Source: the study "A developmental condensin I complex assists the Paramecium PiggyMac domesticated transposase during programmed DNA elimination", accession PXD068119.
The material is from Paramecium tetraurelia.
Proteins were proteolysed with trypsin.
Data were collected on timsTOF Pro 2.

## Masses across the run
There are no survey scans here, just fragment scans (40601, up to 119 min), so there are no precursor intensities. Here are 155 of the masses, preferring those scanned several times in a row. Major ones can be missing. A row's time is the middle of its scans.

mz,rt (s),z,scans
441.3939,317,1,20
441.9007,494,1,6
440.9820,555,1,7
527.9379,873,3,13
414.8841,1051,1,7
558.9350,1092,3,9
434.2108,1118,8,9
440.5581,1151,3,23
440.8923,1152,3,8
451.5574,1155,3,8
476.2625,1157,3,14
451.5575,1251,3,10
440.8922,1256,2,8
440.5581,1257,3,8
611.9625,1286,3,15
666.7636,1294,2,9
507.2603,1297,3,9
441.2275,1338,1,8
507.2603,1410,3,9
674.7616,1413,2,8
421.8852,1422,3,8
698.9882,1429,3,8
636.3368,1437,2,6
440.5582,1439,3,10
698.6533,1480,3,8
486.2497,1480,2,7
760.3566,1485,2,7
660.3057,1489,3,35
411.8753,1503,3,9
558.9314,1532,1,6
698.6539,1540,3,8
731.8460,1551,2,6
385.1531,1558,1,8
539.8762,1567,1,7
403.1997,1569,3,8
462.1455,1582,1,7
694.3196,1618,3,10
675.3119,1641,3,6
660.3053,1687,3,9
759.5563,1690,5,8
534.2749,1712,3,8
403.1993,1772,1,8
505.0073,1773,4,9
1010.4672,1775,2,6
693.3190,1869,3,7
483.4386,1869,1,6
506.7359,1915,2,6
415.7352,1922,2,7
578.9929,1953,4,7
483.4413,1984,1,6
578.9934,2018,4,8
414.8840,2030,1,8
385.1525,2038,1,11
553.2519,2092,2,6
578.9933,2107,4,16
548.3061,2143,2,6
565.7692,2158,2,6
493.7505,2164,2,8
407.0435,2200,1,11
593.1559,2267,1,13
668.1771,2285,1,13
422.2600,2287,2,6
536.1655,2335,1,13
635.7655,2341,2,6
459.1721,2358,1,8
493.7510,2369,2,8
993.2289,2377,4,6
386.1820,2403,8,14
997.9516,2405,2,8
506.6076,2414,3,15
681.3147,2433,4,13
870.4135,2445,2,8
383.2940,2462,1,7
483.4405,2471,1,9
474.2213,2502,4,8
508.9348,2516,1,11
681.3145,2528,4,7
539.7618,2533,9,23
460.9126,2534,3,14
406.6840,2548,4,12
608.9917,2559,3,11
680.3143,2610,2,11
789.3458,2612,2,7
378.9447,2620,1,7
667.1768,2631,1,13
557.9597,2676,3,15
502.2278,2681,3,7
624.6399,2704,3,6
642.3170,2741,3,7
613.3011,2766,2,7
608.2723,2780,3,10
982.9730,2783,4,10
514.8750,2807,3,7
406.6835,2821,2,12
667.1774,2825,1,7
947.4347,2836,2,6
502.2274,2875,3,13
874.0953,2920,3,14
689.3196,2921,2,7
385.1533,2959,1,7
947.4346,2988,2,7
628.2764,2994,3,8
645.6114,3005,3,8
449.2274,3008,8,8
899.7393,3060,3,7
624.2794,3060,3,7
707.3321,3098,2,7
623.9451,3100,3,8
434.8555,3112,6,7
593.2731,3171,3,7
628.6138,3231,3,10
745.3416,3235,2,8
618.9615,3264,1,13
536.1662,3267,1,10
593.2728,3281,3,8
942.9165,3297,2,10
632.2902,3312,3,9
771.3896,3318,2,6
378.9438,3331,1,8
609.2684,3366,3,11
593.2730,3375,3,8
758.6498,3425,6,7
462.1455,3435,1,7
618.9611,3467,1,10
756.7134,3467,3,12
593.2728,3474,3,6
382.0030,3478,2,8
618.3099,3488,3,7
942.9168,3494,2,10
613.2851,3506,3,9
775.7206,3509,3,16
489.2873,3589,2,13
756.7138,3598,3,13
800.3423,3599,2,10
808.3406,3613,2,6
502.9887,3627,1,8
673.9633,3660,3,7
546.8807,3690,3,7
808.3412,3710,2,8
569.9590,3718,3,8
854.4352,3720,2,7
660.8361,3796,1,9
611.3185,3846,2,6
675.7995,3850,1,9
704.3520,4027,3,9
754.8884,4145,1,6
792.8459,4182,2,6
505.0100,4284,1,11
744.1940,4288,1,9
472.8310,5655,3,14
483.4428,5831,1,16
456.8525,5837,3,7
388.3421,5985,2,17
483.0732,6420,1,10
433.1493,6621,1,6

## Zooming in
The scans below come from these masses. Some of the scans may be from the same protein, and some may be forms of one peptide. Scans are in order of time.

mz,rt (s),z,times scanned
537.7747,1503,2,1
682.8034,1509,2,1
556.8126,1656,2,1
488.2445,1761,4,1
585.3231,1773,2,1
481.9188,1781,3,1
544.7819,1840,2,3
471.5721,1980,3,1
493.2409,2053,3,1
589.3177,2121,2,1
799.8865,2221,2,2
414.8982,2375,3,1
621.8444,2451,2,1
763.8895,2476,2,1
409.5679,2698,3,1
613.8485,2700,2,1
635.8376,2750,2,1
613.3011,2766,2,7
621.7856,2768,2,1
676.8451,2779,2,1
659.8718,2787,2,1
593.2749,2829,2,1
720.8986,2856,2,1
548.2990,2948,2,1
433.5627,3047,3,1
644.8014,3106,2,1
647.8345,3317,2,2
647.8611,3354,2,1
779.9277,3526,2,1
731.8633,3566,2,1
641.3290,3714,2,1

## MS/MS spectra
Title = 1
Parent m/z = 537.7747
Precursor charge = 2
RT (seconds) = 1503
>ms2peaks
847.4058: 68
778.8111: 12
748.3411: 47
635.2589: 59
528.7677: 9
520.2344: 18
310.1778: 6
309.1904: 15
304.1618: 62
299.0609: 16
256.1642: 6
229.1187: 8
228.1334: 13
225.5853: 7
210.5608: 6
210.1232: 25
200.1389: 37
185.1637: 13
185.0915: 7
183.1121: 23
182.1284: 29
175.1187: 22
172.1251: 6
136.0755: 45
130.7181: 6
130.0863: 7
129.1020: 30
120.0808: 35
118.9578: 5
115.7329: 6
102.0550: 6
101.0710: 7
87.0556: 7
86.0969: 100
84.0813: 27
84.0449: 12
Labelled peaks: {"y1": 175.12, "y2": 304.16, "y4": 520.23, "y5": 635.26, "y6": 748.34, "y7": 847.41, "b2": 228.13, "b2-H2O": 210.12, "b3-H2O": 309.19, "b3-NH3": 310.18, "a1": 101.07, "a2": 200.14, "prec-H2O^2": 528.77, "internal-ID": 229.12, "immonium E-H2O": 84.04, "immonium L/I": 86.10, "immonium E": 102.06}
ID: QVVIDTDER [secure]

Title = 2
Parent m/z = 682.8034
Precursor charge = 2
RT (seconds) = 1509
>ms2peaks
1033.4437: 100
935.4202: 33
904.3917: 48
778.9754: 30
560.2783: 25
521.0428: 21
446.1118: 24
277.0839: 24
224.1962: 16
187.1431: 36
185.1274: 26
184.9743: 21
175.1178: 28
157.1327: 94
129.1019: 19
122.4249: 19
Labelled peaks: {"y1": 175.12, "y7": 904.39, "y8": 1033.44, "b2": 185.13, "a2": 157.13, "internal-M(+15.99)E": 277.08}
ID: AIM(+15.99)EDEELNER [probable]

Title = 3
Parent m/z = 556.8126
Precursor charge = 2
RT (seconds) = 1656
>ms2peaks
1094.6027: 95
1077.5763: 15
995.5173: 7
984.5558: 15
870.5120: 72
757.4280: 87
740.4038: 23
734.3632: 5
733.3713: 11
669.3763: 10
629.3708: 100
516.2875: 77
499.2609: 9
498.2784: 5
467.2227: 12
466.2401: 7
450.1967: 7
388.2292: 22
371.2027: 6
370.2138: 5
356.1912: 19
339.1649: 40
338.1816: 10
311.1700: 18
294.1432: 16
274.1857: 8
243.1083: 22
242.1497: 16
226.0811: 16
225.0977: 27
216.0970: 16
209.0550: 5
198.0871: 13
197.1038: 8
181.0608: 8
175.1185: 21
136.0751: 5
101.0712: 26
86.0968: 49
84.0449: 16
Labelled peaks: {"y1": 175.12, "y2": 274.19, "y3": 388.23, "y4": 516.29, "y5": 629.37, "y6": 757.43, "y7": 870.51, "y8": 984.56, "b2": 243.11, "b3": 356.19, "y3-NH3": 371.20, "y4-H2O": 498.28, "y4-NH3": 499.26, "y6-NH3": 740.40, "b2-H2O": 225.10, "b2-NH3": 226.08, "b3-H2O": 338.18, "b3-NH3": 339.16, "b4-H2O": 466.24, "b4-NH3": 467.22, "a1": 101.07, "internal-LQ": 242.15, "immonium Q-NH3": 84.04, "immonium L/I": 86.10}
ID: QNLQIQNVR [secure]

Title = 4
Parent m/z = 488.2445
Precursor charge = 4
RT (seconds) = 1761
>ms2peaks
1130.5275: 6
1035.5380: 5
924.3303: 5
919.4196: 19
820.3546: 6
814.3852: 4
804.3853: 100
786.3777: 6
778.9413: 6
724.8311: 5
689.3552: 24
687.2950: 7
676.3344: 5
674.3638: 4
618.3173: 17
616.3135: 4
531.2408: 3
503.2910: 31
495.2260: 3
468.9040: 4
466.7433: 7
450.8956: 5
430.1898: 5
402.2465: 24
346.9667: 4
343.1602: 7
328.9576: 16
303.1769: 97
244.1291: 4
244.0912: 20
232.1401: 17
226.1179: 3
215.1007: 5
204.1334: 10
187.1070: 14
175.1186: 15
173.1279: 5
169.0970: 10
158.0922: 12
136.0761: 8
Labelled peaks: {"y1": 175.12, "y2": 232.14, "y3": 303.18, "y4": 402.25, "y5": 503.29, "y6": 618.32, "y7": 689.36, "y9^2": 466.74, "b2": 215.10, "b3": 343.16, "b7": 804.39, "b8": 919.42, "y1-NH3": 158.09, "b7-H2O": 786.38, "a2": 187.11, "internal-DQ": 244.09, "internal-DK": 244.13, "internal-DKAD": 430.19}
ID: VDQFDKADVKDADTVAGR [secure]

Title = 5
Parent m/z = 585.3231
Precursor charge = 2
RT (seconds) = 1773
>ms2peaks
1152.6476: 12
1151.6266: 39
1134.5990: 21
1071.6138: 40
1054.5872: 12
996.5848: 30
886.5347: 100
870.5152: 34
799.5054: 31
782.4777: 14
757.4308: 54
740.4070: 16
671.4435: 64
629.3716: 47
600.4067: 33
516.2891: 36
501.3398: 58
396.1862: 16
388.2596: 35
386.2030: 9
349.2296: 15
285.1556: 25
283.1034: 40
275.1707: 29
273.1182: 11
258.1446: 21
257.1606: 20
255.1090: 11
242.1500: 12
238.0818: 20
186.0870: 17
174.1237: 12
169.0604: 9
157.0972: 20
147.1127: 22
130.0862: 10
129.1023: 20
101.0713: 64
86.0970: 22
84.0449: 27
Against scan 3, this peptide measures about 57.02 Da heavier. Shared peaks include that scan's y4, y5, y6 and y7.
Labelled peaks: {"y4": 516.29, "y5": 629.37, "y6": 757.43, "y7": 870.52, "b1": 186.09, "y2-NH3": 257.16, "y6-NH3": 740.41, "b2-NH3": 283.10, "b3-NH3": 396.19, "immonium Q-NH3": 84.04, "immonium L/I": 86.10, "immonium Q": 101.07}
ID: (+57.02)-QNLQIQNVR [favoured]

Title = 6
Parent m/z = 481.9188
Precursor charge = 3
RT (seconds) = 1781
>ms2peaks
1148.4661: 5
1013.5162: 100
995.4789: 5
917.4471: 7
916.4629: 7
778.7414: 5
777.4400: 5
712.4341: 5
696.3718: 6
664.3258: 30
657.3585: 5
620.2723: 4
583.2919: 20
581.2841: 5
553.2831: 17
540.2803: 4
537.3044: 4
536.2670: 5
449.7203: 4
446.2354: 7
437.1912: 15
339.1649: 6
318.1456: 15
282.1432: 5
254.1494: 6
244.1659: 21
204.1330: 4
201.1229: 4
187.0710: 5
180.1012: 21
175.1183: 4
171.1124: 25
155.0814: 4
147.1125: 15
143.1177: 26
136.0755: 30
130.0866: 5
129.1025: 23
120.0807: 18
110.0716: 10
Labelled peaks: {"y1": 147.11, "y2": 204.13, "y4": 446.24, "y5": 583.29, "y6": 696.37, "y8": 916.46, "y9": 1013.52, "b2": 171.11, "y1-H2O": 129.10, "y1-NH3": 130.09, "a2": 143.12, "internal-PG": 155.08, "internal-GIM(+15.99)": 318.15, "internal-HQNG": 437.19, "immonium H": 110.07, "immonium Y": 136.08}
ID: IGIM(+15.99)PGYIHQNGK [secure]

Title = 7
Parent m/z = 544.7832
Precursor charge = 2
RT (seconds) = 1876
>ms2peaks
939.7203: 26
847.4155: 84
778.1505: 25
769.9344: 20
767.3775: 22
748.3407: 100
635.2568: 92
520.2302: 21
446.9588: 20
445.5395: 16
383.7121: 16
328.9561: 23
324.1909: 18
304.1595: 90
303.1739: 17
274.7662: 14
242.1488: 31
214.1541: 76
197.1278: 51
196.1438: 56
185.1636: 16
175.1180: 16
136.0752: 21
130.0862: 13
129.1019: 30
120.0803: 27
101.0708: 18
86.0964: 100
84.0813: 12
Labelled peaks: {"y1": 175.12, "y2": 304.16, "y4": 520.23, "y5": 635.26, "y6": 748.34, "y7": 847.42, "b2": 242.15, "b3-NH3": 324.19, "a1": 101.07, "a2": 214.15, "immonium L/I": 86.10}
ID: QIVIDTDER [secure]

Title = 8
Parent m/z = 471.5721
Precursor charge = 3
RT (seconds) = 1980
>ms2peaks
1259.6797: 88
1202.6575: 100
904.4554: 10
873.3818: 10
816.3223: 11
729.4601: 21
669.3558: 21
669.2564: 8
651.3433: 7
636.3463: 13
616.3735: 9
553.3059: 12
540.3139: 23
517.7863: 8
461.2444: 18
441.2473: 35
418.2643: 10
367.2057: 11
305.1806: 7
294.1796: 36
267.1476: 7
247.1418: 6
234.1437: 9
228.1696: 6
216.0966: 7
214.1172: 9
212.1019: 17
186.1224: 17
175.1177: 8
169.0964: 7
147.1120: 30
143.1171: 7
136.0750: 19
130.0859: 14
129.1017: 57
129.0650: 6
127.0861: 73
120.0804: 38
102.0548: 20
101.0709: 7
Labelled peaks: {"y1": 147.11, "y2": 294.18, "y3": 441.25, "y4": 540.31, "y5": 669.36, "b2": 228.17, "b8": 873.38, "y1-H2O": 129.10, "y1-NH3": 130.09, "y5-H2O": 651.34, "immonium Q": 101.07, "immonium E": 102.05, "immonium F": 120.08}
ID: VKSQDGEEVFFK [secure]

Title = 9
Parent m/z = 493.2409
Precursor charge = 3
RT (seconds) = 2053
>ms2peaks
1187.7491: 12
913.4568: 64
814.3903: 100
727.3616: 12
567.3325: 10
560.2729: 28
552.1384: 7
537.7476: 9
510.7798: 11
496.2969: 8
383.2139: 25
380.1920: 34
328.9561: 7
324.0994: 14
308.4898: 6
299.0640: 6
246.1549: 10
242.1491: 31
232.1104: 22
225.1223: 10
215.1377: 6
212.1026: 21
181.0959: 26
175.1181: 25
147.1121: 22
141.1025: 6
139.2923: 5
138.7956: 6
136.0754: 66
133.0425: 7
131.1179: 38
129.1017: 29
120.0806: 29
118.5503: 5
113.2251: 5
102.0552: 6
Labelled peaks: {"y1": 175.12, "y2": 246.15, "y3": 383.21, "y4": 496.30, "y5": 567.33, "y6": 727.36, "y7": 814.39, "y8": 913.46, "b2": 242.15, "b2-NH3": 225.12, "internal-YC(+57.02)": 324.10, "immonium C(cam)": 133.04, "immonium Y": 136.08}
ID: LQYC(+57.02)VSC(+57.02)AIHAR [secure]

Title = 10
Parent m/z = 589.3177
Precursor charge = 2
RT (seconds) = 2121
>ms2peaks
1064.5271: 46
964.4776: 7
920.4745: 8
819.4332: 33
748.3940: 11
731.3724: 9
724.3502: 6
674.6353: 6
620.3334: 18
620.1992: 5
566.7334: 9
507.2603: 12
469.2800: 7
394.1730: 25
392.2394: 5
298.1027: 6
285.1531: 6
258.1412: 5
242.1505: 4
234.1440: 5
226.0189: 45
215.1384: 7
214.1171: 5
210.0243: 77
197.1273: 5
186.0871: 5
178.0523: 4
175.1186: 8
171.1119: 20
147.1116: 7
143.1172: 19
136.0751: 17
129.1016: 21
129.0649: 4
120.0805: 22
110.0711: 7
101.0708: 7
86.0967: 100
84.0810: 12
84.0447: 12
Labelled peaks: {"y1": 147.11, "y2": 234.14, "y3": 394.17, "y4": 507.26, "y5": 620.33, "y6": 748.39, "y7": 819.43, "y8": 920.47, "y10": 1064.53, "b2": 171.11, "b3": 258.14, "y1-H2O": 129.10, "y6-NH3": 731.37, "a2": 143.12, "immonium Q-NH3": 84.04, "immonium K-NH3": 84.08, "immonium L/I": 86.10, "immonium Q": 101.07}
ID: IGSTAQLLC(+57.02)SK [secure]

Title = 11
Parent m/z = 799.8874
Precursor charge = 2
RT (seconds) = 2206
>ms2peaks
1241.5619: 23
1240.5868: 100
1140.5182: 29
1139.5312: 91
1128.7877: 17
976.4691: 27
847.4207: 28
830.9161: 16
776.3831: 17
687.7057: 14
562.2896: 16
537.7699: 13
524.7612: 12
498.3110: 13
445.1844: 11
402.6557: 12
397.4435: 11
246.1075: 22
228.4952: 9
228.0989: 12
Labelled peaks: none
ID: no confident match

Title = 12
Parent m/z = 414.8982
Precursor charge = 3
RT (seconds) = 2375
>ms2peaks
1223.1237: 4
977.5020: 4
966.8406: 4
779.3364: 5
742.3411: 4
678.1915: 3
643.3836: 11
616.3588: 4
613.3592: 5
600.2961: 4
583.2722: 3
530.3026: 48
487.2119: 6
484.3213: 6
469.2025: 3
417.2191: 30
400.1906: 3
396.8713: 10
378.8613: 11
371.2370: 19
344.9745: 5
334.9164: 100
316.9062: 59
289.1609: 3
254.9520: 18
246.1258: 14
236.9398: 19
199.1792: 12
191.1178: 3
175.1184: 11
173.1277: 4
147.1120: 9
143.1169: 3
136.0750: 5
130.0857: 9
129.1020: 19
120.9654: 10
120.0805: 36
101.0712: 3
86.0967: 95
Labelled peaks: {"y1": 175.12, "y2": 289.16, "y3": 417.22, "y4": 530.30, "y5": 643.38, "b5": 487.21, "b6": 600.30, "y3-NH3": 400.19, "b5-H2O": 469.20, "b6-NH3": 583.27, "immonium L/I": 86.10, "immonium Q": 101.07}
ID: TNEAALIIQNR [secure]

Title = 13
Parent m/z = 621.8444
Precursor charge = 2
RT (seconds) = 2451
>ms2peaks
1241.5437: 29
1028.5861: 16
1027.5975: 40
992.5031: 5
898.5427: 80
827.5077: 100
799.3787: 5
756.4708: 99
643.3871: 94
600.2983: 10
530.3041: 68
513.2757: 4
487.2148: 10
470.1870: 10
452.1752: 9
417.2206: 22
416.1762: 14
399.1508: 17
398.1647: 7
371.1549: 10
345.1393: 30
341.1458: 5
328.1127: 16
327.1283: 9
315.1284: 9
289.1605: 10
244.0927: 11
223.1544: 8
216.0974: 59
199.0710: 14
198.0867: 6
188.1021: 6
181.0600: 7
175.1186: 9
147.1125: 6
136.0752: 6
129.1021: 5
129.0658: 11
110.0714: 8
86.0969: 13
Same neutral mass as scan 12, at another charge. Recurring here: scan 12's b5, b6, y1, y2, y3, y4 and y5.
Labelled peaks: {"y1": 175.12, "y2": 289.16, "y3": 417.22, "y4": 530.30, "y5": 643.39, "y6": 756.47, "y7": 827.51, "y8": 898.54, "b2": 216.10, "b3": 345.14, "b4": 416.18, "b5": 487.21, "b6": 600.30, "y4-NH3": 513.28, "b2-H2O": 198.09, "b2-NH3": 199.07, "b3-H2O": 327.13, "b3-NH3": 328.11, "b4-H2O": 398.16, "b4-NH3": 399.15, "b5-NH3": 470.19, "a2": 188.10, "internal-NE": 244.09, "internal-NEA": 315.13, "immonium L/I": 86.10}
ID: TNEAALIIQNR [secure]

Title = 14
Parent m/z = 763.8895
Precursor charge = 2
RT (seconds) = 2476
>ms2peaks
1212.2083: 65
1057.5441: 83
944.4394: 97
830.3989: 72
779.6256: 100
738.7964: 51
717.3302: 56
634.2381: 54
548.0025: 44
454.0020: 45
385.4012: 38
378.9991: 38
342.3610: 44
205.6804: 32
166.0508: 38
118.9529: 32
Labelled peaks: {"y6": 717.33, "y7": 830.40, "y8": 944.44, "y9": 1057.54}
ID: QNNILNLGNENQR [probable]

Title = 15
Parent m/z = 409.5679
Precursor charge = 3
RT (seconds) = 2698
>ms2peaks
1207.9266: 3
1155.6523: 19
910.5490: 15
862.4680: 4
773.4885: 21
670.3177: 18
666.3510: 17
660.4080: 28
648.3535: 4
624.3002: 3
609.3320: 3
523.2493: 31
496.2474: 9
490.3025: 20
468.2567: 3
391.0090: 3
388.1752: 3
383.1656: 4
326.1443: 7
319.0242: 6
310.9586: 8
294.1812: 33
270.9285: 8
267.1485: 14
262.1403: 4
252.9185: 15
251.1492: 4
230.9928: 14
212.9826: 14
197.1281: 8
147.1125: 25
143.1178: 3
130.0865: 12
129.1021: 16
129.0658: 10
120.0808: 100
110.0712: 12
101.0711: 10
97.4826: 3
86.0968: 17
Labelled peaks: {"y1": 147.11, "y2": 294.18, "y3^2": 197.13, "y4": 490.30, "y6": 660.41, "y7": 773.49, "y8": 910.55, "y11": 1155.65, "b2": 129.07, "y1-H2O": 129.10, "y1-NH3": 130.09, "a2": 101.07, "internal-HL": 251.15, "internal-STH": 326.14, "internal-GSTH": 383.17, "immonium L/I": 86.10, "immonium H": 110.07, "immonium F": 120.08}
ID: AGSTHLGLPVFK [secure]

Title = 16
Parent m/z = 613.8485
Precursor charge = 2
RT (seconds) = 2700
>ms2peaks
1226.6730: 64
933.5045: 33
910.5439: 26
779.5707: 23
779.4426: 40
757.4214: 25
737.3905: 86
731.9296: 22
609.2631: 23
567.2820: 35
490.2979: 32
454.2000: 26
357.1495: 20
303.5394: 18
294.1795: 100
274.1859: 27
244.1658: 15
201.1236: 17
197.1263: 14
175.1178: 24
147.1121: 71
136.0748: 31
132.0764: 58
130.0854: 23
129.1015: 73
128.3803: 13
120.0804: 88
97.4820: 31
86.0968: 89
Same neutral mass as scan 15, at another charge and at about the same time. Shared peaks include that scan's y1, y2, y4 and y8.
Labelled peaks: {"y1": 147.11, "y2": 294.18, "y4": 490.30, "y8": 910.54, "b5": 454.20, "b6": 567.28, "b8": 737.39, "b10": 933.50, "y1-H2O": 129.10, "y1-NH3": 130.09, "prec": 1226.67, "internal-PV": 197.13, "immonium L/I": 86.10, "immonium F": 120.08}
ID: AGSTHLGLPVFK [secure]

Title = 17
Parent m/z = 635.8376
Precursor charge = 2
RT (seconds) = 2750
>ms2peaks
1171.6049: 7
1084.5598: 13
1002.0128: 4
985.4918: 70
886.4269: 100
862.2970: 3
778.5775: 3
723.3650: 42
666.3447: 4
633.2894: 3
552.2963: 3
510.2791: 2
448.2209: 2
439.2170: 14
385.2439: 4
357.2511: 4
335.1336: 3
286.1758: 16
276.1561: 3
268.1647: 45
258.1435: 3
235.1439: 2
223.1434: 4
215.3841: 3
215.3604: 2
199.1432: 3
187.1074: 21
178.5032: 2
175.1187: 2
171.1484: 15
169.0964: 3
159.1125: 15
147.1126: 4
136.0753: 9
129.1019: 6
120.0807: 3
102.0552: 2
Labelled peaks: {"y1": 147.11, "y2": 276.16, "y3": 439.22, "y4": 552.30, "y5": 666.34, "y6": 723.37, "y7": 886.43, "y8": 985.49, "y9": 1084.56, "y10": 1171.60, "b2": 187.11, "b3": 286.18, "b4": 385.24, "y1-H2O": 129.10, "y2-H2O": 258.14, "b2-H2O": 169.10, "b3-H2O": 268.16, "a2": 159.11, "a4": 357.25, "internal-VV-CO": 171.15, "internal-VV": 199.14, "internal-YGN": 335.13, "internal-YGNL": 448.22, "immonium E": 102.06, "immonium Y": 136.08}
ID: VSVVYGNLYEK [secure]

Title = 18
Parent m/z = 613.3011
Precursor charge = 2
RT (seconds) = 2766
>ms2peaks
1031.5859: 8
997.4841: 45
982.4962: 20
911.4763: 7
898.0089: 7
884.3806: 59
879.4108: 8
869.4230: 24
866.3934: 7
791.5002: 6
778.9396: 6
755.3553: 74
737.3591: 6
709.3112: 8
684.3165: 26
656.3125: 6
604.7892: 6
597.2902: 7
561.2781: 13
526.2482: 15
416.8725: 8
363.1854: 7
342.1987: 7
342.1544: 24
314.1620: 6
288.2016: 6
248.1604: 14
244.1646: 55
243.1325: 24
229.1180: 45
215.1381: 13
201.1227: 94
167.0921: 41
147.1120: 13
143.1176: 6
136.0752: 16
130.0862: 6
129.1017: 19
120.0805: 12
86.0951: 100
Labelled peaks: {"y1": 147.11, "y2": 248.16, "y3": 363.19, "y4": 526.25, "y5": 597.29, "y6": 684.32, "y7": 755.36, "y9": 997.48, "b2": 229.12, "b3": 342.20, "y1-H2O": 129.10, "y1-NH3": 130.09, "y8-H2O": 866.39, "a2": 201.12, "prec-NH3^2": 604.79, "internal-LE-CO": 215.14, "internal-LE": 243.13, "immonium L/I": 86.10, "immonium Y": 136.08}
ID: DILEASAYDTK [probable]

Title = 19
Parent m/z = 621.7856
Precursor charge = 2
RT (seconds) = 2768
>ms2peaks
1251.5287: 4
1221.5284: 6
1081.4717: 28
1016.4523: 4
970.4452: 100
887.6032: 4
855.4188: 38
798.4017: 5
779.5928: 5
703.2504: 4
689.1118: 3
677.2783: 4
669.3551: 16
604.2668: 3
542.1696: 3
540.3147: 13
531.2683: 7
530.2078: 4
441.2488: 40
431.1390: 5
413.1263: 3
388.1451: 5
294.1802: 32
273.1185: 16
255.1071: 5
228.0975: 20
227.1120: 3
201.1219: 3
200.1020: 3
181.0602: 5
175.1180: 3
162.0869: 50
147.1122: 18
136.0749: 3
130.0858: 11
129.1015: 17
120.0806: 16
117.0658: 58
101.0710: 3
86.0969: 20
Compared with scan 8, the neutral mass is about 170.14 Da lighter. Recurring here: scan 8's y1, y2, y3, y4 and y5. Shifted by that mass: that scan's b8 to 703.25 (b6 here).
Labelled peaks: {"y1": 147.11, "y2": 294.18, "y3": 441.25, "y4": 540.31, "y5": 669.36, "y6": 798.40, "y7": 855.42, "y8": 970.45, "b2": 273.12, "b3": 388.15, "b6": 703.25, "y1-H2O": 129.10, "y1-NH3": 130.09, "y9-NH3": 1081.47, "b2-H2O": 255.11, "a1": 117.07, "internal-DGEE": 431.14, "immonium Q": 101.07, "immonium F": 120.08}
ID: (+57.02)-SQDGEEVFFK [favoured]

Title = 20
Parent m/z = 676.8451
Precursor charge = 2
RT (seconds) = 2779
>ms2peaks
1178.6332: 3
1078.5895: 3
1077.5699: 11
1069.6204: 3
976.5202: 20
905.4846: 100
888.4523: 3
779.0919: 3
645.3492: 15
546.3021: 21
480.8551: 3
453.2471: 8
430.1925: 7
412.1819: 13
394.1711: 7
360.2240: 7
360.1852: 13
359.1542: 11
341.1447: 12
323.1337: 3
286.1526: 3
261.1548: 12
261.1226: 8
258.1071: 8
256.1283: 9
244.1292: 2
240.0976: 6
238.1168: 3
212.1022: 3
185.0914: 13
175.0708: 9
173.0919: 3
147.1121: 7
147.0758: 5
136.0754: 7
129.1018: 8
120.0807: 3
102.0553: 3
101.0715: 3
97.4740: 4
Labelled peaks: {"y1": 147.11, "y2": 261.15, "y3": 360.22, "y4": 546.30, "y7": 905.48, "y7^2": 453.25, "y8": 976.52, "y9": 1077.57, "b2": 175.07, "y1-H2O": 129.10, "y2-NH3": 244.13, "y7-NH3": 888.45, "b3-H2O": 258.11, "b4-H2O": 359.15, "b5-H2O": 430.19, "a2": 147.08, "internal-TA": 173.09, "internal-PY": 261.12, "internal-VW": 286.15, "immonium Y": 136.08}
ID: SSTTAPYVWVNK [secure]

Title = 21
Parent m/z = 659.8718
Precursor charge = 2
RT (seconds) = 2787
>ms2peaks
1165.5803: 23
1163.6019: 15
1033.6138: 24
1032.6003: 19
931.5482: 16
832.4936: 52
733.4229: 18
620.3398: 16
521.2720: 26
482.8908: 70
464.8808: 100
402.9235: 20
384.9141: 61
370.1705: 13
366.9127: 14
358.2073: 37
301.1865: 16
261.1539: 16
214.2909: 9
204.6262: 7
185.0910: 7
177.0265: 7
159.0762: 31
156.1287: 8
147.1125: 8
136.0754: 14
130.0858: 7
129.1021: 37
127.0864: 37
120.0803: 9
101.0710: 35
Labelled peaks: {"y1": 147.11, "y3": 301.19, "y4": 358.21, "y5": 521.27, "y6": 620.34, "y7": 733.42, "y8": 832.49, "y10": 1032.60, "b2": 159.08, "y1-H2O": 129.10, "y1-NH3": 130.09, "b4-H2O": 370.17, "immonium Q": 101.07, "immonium Y": 136.08}
ID: SAQTVVLVYGPGK [secure]

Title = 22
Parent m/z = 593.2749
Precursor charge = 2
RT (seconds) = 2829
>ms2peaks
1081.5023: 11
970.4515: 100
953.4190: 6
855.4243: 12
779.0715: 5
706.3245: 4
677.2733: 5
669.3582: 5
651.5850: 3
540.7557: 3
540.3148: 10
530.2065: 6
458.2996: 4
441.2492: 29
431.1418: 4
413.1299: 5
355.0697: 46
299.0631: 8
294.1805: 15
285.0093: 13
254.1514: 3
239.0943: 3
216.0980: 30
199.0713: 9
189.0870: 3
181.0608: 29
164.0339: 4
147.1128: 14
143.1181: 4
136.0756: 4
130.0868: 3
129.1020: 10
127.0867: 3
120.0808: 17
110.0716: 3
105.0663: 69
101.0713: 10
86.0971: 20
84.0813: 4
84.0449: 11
Against scan 8, the neutral mass is about 227.16 Da lighter. Recurring here: scan 8's y1, y2, y3, y4 and y5.
Labelled peaks: {"y1": 147.11, "y2": 294.18, "y3": 441.25, "y4": 540.31, "y5": 669.36, "y7": 855.42, "y8": 970.45, "b2": 216.10, "y1-H2O": 129.10, "y1-NH3": 130.09, "y8-NH3": 953.42, "y9-H2O^2": 540.76, "b2-NH3": 199.07, "internal-DGEE": 431.14, "immonium E-H2O": 84.04, "immonium K-NH3": 84.08, "immonium Q": 101.07, "immonium F": 120.08}
ID: SQDGEEVFFK [secure]

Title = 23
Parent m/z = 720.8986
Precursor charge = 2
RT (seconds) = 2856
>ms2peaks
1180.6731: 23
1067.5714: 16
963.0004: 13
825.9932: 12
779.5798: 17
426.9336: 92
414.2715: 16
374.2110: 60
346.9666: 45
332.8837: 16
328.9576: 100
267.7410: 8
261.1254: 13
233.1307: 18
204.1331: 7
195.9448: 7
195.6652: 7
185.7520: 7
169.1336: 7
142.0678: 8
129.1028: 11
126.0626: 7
Labelled peaks: {"y2": 204.13, "y4": 414.27, "y10": 1067.57, "y11": 1180.67, "b2": 261.13, "b3": 374.21, "y1-H2O": 129.10, "a2": 233.13}
ID: M(+15.99)IILNSPQNPIGK [probable]

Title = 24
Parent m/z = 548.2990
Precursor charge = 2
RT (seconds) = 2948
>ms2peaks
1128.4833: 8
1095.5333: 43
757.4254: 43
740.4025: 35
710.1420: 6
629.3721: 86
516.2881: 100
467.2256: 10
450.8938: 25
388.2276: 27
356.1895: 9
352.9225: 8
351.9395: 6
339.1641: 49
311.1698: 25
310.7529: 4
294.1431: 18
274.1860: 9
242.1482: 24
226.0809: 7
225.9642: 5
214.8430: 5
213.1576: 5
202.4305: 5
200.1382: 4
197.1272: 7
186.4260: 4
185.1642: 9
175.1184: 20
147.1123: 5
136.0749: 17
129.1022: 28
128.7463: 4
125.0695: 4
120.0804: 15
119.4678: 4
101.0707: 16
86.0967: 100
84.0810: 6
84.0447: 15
Against scan 3, the neutral mass is about 17.03 Da lighter. Recurring here: scan 3's y1, y2, y3, y4, y5 and y6. Shifted by that mass: that scan's b2 to 226.08, b3 to 339.16.
Labelled peaks: {"y1": 175.12, "y2": 274.19, "y3": 388.23, "y4": 516.29, "y5": 629.37, "y6": 757.43, "b2": 226.08, "b3": 339.16, "b4": 467.23, "y6-NH3": 740.40, "a1": 84.04, "a3": 311.17, "internal-LQ": 242.15, "internal-NLQ": 356.19, "immonium L/I": 86.10, "immonium Q": 101.07}
ID: (-17.03)-QNLQIQNVR [secure]

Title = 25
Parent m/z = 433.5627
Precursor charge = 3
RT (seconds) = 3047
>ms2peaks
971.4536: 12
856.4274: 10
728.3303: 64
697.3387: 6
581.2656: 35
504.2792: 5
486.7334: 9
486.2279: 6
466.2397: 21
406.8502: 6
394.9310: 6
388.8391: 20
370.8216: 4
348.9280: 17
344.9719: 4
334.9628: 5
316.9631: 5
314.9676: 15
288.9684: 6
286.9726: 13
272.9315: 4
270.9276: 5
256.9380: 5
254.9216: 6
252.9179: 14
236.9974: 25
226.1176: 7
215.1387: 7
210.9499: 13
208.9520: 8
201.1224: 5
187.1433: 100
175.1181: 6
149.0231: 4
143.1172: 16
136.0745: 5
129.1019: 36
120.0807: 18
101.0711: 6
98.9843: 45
Labelled peaks: {"y1": 175.12, "y4": 466.24, "y5": 581.27, "y6": 728.33, "y7": 856.43, "y8": 971.45, "y8^2": 486.23, "b2": 215.14, "a2": 187.14, "internal-IDKF": 504.28, "immonium F": 120.08}
ID: TIIDKFDGFSR [secure]

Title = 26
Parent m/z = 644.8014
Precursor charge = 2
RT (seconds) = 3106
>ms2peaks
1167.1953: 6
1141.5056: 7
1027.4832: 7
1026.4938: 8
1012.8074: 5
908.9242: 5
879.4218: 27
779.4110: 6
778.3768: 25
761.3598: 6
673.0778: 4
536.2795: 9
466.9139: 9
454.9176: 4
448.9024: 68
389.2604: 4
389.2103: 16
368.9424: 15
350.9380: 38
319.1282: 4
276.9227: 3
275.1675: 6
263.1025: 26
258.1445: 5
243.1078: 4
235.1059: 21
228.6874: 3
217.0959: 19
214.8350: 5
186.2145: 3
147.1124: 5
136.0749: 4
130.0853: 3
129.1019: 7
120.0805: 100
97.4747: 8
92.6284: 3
Labelled peaks: {"y1": 147.11, "y2": 275.17, "y3": 389.21, "y4": 536.28, "y6": 778.38, "y7": 879.42, "y8": 1026.49, "y9": 1141.51, "b2": 263.10, "y1-H2O": 129.10, "y1-NH3": 130.09, "y2-NH3": 258.14, "y6-NH3": 761.36, "a2": 235.11, "internal-NQ": 243.11, "immonium F": 120.08}
ID: FDFTNQFNQK [secure]

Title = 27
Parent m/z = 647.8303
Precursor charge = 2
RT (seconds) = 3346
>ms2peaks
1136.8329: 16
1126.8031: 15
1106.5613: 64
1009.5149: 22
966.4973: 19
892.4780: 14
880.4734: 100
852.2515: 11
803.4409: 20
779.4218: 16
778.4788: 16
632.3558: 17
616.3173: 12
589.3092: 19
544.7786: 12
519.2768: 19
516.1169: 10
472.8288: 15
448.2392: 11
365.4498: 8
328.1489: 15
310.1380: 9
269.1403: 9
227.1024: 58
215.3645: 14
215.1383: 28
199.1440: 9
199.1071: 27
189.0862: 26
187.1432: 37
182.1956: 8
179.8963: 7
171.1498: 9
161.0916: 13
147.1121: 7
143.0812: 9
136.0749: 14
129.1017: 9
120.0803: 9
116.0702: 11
Labelled peaks: {"y1": 147.11, "y4": 448.24, "y5": 519.28, "y6": 632.36, "y7": 779.42, "y8": 880.47, "y9": 1009.51, "y10": 1106.56, "b2": 189.09, "y1-H2O": 129.10, "y10-H2O^2": 544.78, "a2": 161.09, "internal-TP": 199.11, "internal-PE": 227.10, "internal-TPE-H2O": 310.14, "internal-TPE": 328.15, "immonium F": 120.08}
ID: STPETFLADVSK [secure]

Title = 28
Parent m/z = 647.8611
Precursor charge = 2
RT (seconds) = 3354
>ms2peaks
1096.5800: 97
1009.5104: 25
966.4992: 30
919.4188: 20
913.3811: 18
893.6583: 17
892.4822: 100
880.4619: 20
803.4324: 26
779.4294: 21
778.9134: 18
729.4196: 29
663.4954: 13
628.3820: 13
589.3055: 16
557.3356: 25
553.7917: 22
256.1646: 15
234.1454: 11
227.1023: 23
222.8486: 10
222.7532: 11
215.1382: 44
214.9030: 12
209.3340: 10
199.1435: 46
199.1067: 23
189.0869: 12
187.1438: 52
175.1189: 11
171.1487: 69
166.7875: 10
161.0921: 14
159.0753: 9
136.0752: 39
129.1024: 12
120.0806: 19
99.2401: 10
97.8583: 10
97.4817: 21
Labelled peaks: {"y1": 175.12, "y5": 557.34, "y6": 628.38, "y7": 729.42, "y8": 892.48, "y10": 1096.58, "b2": 199.14, "b3": 256.16, "a2": 171.15, "internal-PT": 199.11, "immonium F": 120.08, "immonium Y": 136.08}
ID: VVGFYTAPTALR [secure]

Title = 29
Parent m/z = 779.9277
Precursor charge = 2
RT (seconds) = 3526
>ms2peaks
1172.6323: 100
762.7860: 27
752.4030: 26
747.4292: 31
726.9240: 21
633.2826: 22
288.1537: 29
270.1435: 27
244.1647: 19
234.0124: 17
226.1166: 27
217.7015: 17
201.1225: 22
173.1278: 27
Labelled peaks: {"y7": 747.43, "y11": 1172.63, "b2": 201.12, "b3": 288.15, "b3-H2O": 270.14, "a2": 173.13, "internal-PQ": 226.12}
ID: TVSVPQEAPFSAVVK [probable]

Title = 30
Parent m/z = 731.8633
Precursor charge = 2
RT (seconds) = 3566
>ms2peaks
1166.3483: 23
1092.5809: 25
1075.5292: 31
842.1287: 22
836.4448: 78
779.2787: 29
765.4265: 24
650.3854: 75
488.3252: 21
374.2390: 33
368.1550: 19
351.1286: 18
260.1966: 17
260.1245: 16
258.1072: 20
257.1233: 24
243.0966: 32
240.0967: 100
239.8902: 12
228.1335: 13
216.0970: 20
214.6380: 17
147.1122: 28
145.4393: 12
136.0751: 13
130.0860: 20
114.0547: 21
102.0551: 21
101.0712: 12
Labelled peaks: {"y1": 147.11, "y2": 260.20, "y3": 374.24, "y5": 650.39, "y7": 836.44, "b1": 114.05, "b2": 243.10, "y1-NH3": 130.09, "y9-NH3": 1075.53, "internal-LN": 228.13, "internal-EQ-H2O": 240.10, "internal-QQ": 257.12, "internal-EQ": 258.11, "immonium Q": 101.07, "immonium E": 102.06, "immonium Y": 136.08}
ID: (+42.01)-AEQQQADYLNLK [secure]

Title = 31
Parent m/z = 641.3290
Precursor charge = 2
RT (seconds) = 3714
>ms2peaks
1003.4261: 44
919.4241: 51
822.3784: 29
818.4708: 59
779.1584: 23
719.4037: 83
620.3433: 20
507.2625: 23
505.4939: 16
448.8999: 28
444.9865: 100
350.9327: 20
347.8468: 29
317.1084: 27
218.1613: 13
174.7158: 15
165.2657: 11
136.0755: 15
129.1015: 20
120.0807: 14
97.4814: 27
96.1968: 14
Labelled peaks: {"y4": 507.26, "y5": 620.34, "y6": 719.40, "y7": 818.47, "b3": 317.11, "y1-H2O": 129.10, "immonium F": 120.08}
ID: SNDFVVLC(+57.02)SLK [secure]

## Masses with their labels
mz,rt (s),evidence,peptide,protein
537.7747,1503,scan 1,QVVIDTDER,a variant or close relative of Uncharacterized protein (A0CJR8)
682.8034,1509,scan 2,AIM(+15.99)EDEELNER,Proteasome subunit alpha type (A0BCV7)
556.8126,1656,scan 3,QNLQIQNVR,Ubiquitin-like domain-containing protein (A0D2P6)
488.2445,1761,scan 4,VDQFDKADVKDADTVAGR,Uncharacterized protein (A0E1T7)
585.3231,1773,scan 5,(+57.02)-QNLQIQNVR (uncertain),"Ubiquitin-like domain-containing protein (A0D2P6), if the peptide is right"
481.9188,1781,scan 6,IGIM(+15.99)PGYIHQNGK,"Succinate--CoA ligase [ADP-forming] subunit alpha, mitochondrial (A0CWN3)"
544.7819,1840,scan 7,QIVIDTDER,Uncharacterized protein (A0CJR8)
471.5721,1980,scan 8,VKSQDGEEVFFK,Ubiquitin-like domain-containing protein (A0D2P6)
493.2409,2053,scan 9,LQYC(+57.02)VSC(+57.02)AIHAR,40S ribosomal protein S26 (A0BJM5)
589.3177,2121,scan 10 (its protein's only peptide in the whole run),IGSTAQLLC(+57.02)SK,Uncharacterized protein (A0BWS8) (rests on one peptide)
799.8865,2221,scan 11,not assigned,-
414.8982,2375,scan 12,TNEAALIIQNR,Uncharacterized protein (A0E1T7)
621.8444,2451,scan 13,TNEAALIIQNR,Uncharacterized protein (A0E1T7)
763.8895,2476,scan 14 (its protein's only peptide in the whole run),QNNILNLGNENQR,Uncharacterized protein (A0DHU6) (rests on one peptide)
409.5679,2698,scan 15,AGSTHLGLPVFK,"Succinate--CoA ligase [ADP-forming] subunit alpha, mitochondrial (A0CWN3)"
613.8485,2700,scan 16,AGSTHLGLPVFK,"Succinate--CoA ligase [ADP-forming] subunit alpha, mitochondrial (A0CWN3)"
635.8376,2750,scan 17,VSVVYGNLYEK,Uncharacterized protein (A0CG76)
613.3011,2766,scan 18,DILEASAYDTK,40S ribosomal protein S26 (A0BJM5)
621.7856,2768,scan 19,(+57.02)-SQDGEEVFFK (uncertain),"Ubiquitin-like domain-containing protein (A0D2P6), if the peptide is right"
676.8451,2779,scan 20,SSTTAPYVWVNK,"Succinate--CoA ligase [ADP-forming] subunit alpha, mitochondrial (A0CWN3)"
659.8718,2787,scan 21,SAQTVVLVYGPGK,Uncharacterized protein (A0DLT7)
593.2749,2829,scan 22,SQDGEEVFFK,Ubiquitin-like domain-containing protein (A0D2P6)
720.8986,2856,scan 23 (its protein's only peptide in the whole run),M(+15.99)IILNSPQNPIGK,Aminotransferase class I/classII large domain-containing protein (A0E563) (rests on one peptide)
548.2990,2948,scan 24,(-17.03)-QNLQIQNVR,Ubiquitin-like domain-containing protein (A0D2P6)
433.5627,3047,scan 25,TIIDKFDGFSR,Uncharacterized protein (A0E1T7)
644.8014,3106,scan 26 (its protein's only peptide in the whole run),FDFTNQFNQK,Uncharacterized protein (A0C6Z8) (rests on one peptide)
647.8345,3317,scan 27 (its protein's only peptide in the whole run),STPETFLADVSK,Ubiquitin carboxyl-terminal hydrolase (A0CAG4) (rests on one peptide)
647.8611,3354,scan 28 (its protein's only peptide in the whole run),VVGFYTAPTALR,Uncharacterized protein (A0EBR0) (rests on one peptide)
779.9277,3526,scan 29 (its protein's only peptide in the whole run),TVSVPQEAPFSAVVK,Ubiquitin-fold modifier 1 (A0BV18) (rests on one peptide)
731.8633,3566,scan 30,(+42.01)-AEQQQADYLNLK,a variant or close relative of Ubiquitin-like domain-containing protein (A0D2P6)
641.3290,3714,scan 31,SNDFVVLC(+57.02)SLK,a variant or close relative of Proteasome subunit alpha type (A0BCV7)

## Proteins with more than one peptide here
- Scans 1 and 7: 2 peptides of Uncharacterized protein (GSPATT00000747001, A0CJR8) or of its close relatives.
- Scans 2 and 31: 2 peptides of Proteasome subunit alpha type (GSPATT00004468001, A0BCV7) or of its close relatives.
- Scans 3, 8, 22, 24 and 30: 4 peptides of Ubiquitin-like domain-containing protein (GSPATT00012821001, A0D2P6) or of its close relatives. Scans 5 and 19 may belong here too.
- Scans 4, 12, 13 and 25: 3 peptides of Uncharacterized protein (GSPATT00022425001, A0E1T7). These scans cover residues 37-47, 52-62 and 120-137 of its 156 residues.
- Scans 6, 15, 16 and 20: 3 peptides of Succinate--CoA ligase [ADP-forming] subunit alpha, mitochondrial (GSPATT00001403001, A0CWN3). These scans cover residues 36-47, 84-95 and 176-188 of its 337 residues.
- Scans 9 and 18: 2 peptides of 40S ribosomal protein S26 (GSPATT00029370001, A0BJM5). These scans cover residues 52-62 and 74-85 of its 125 residues.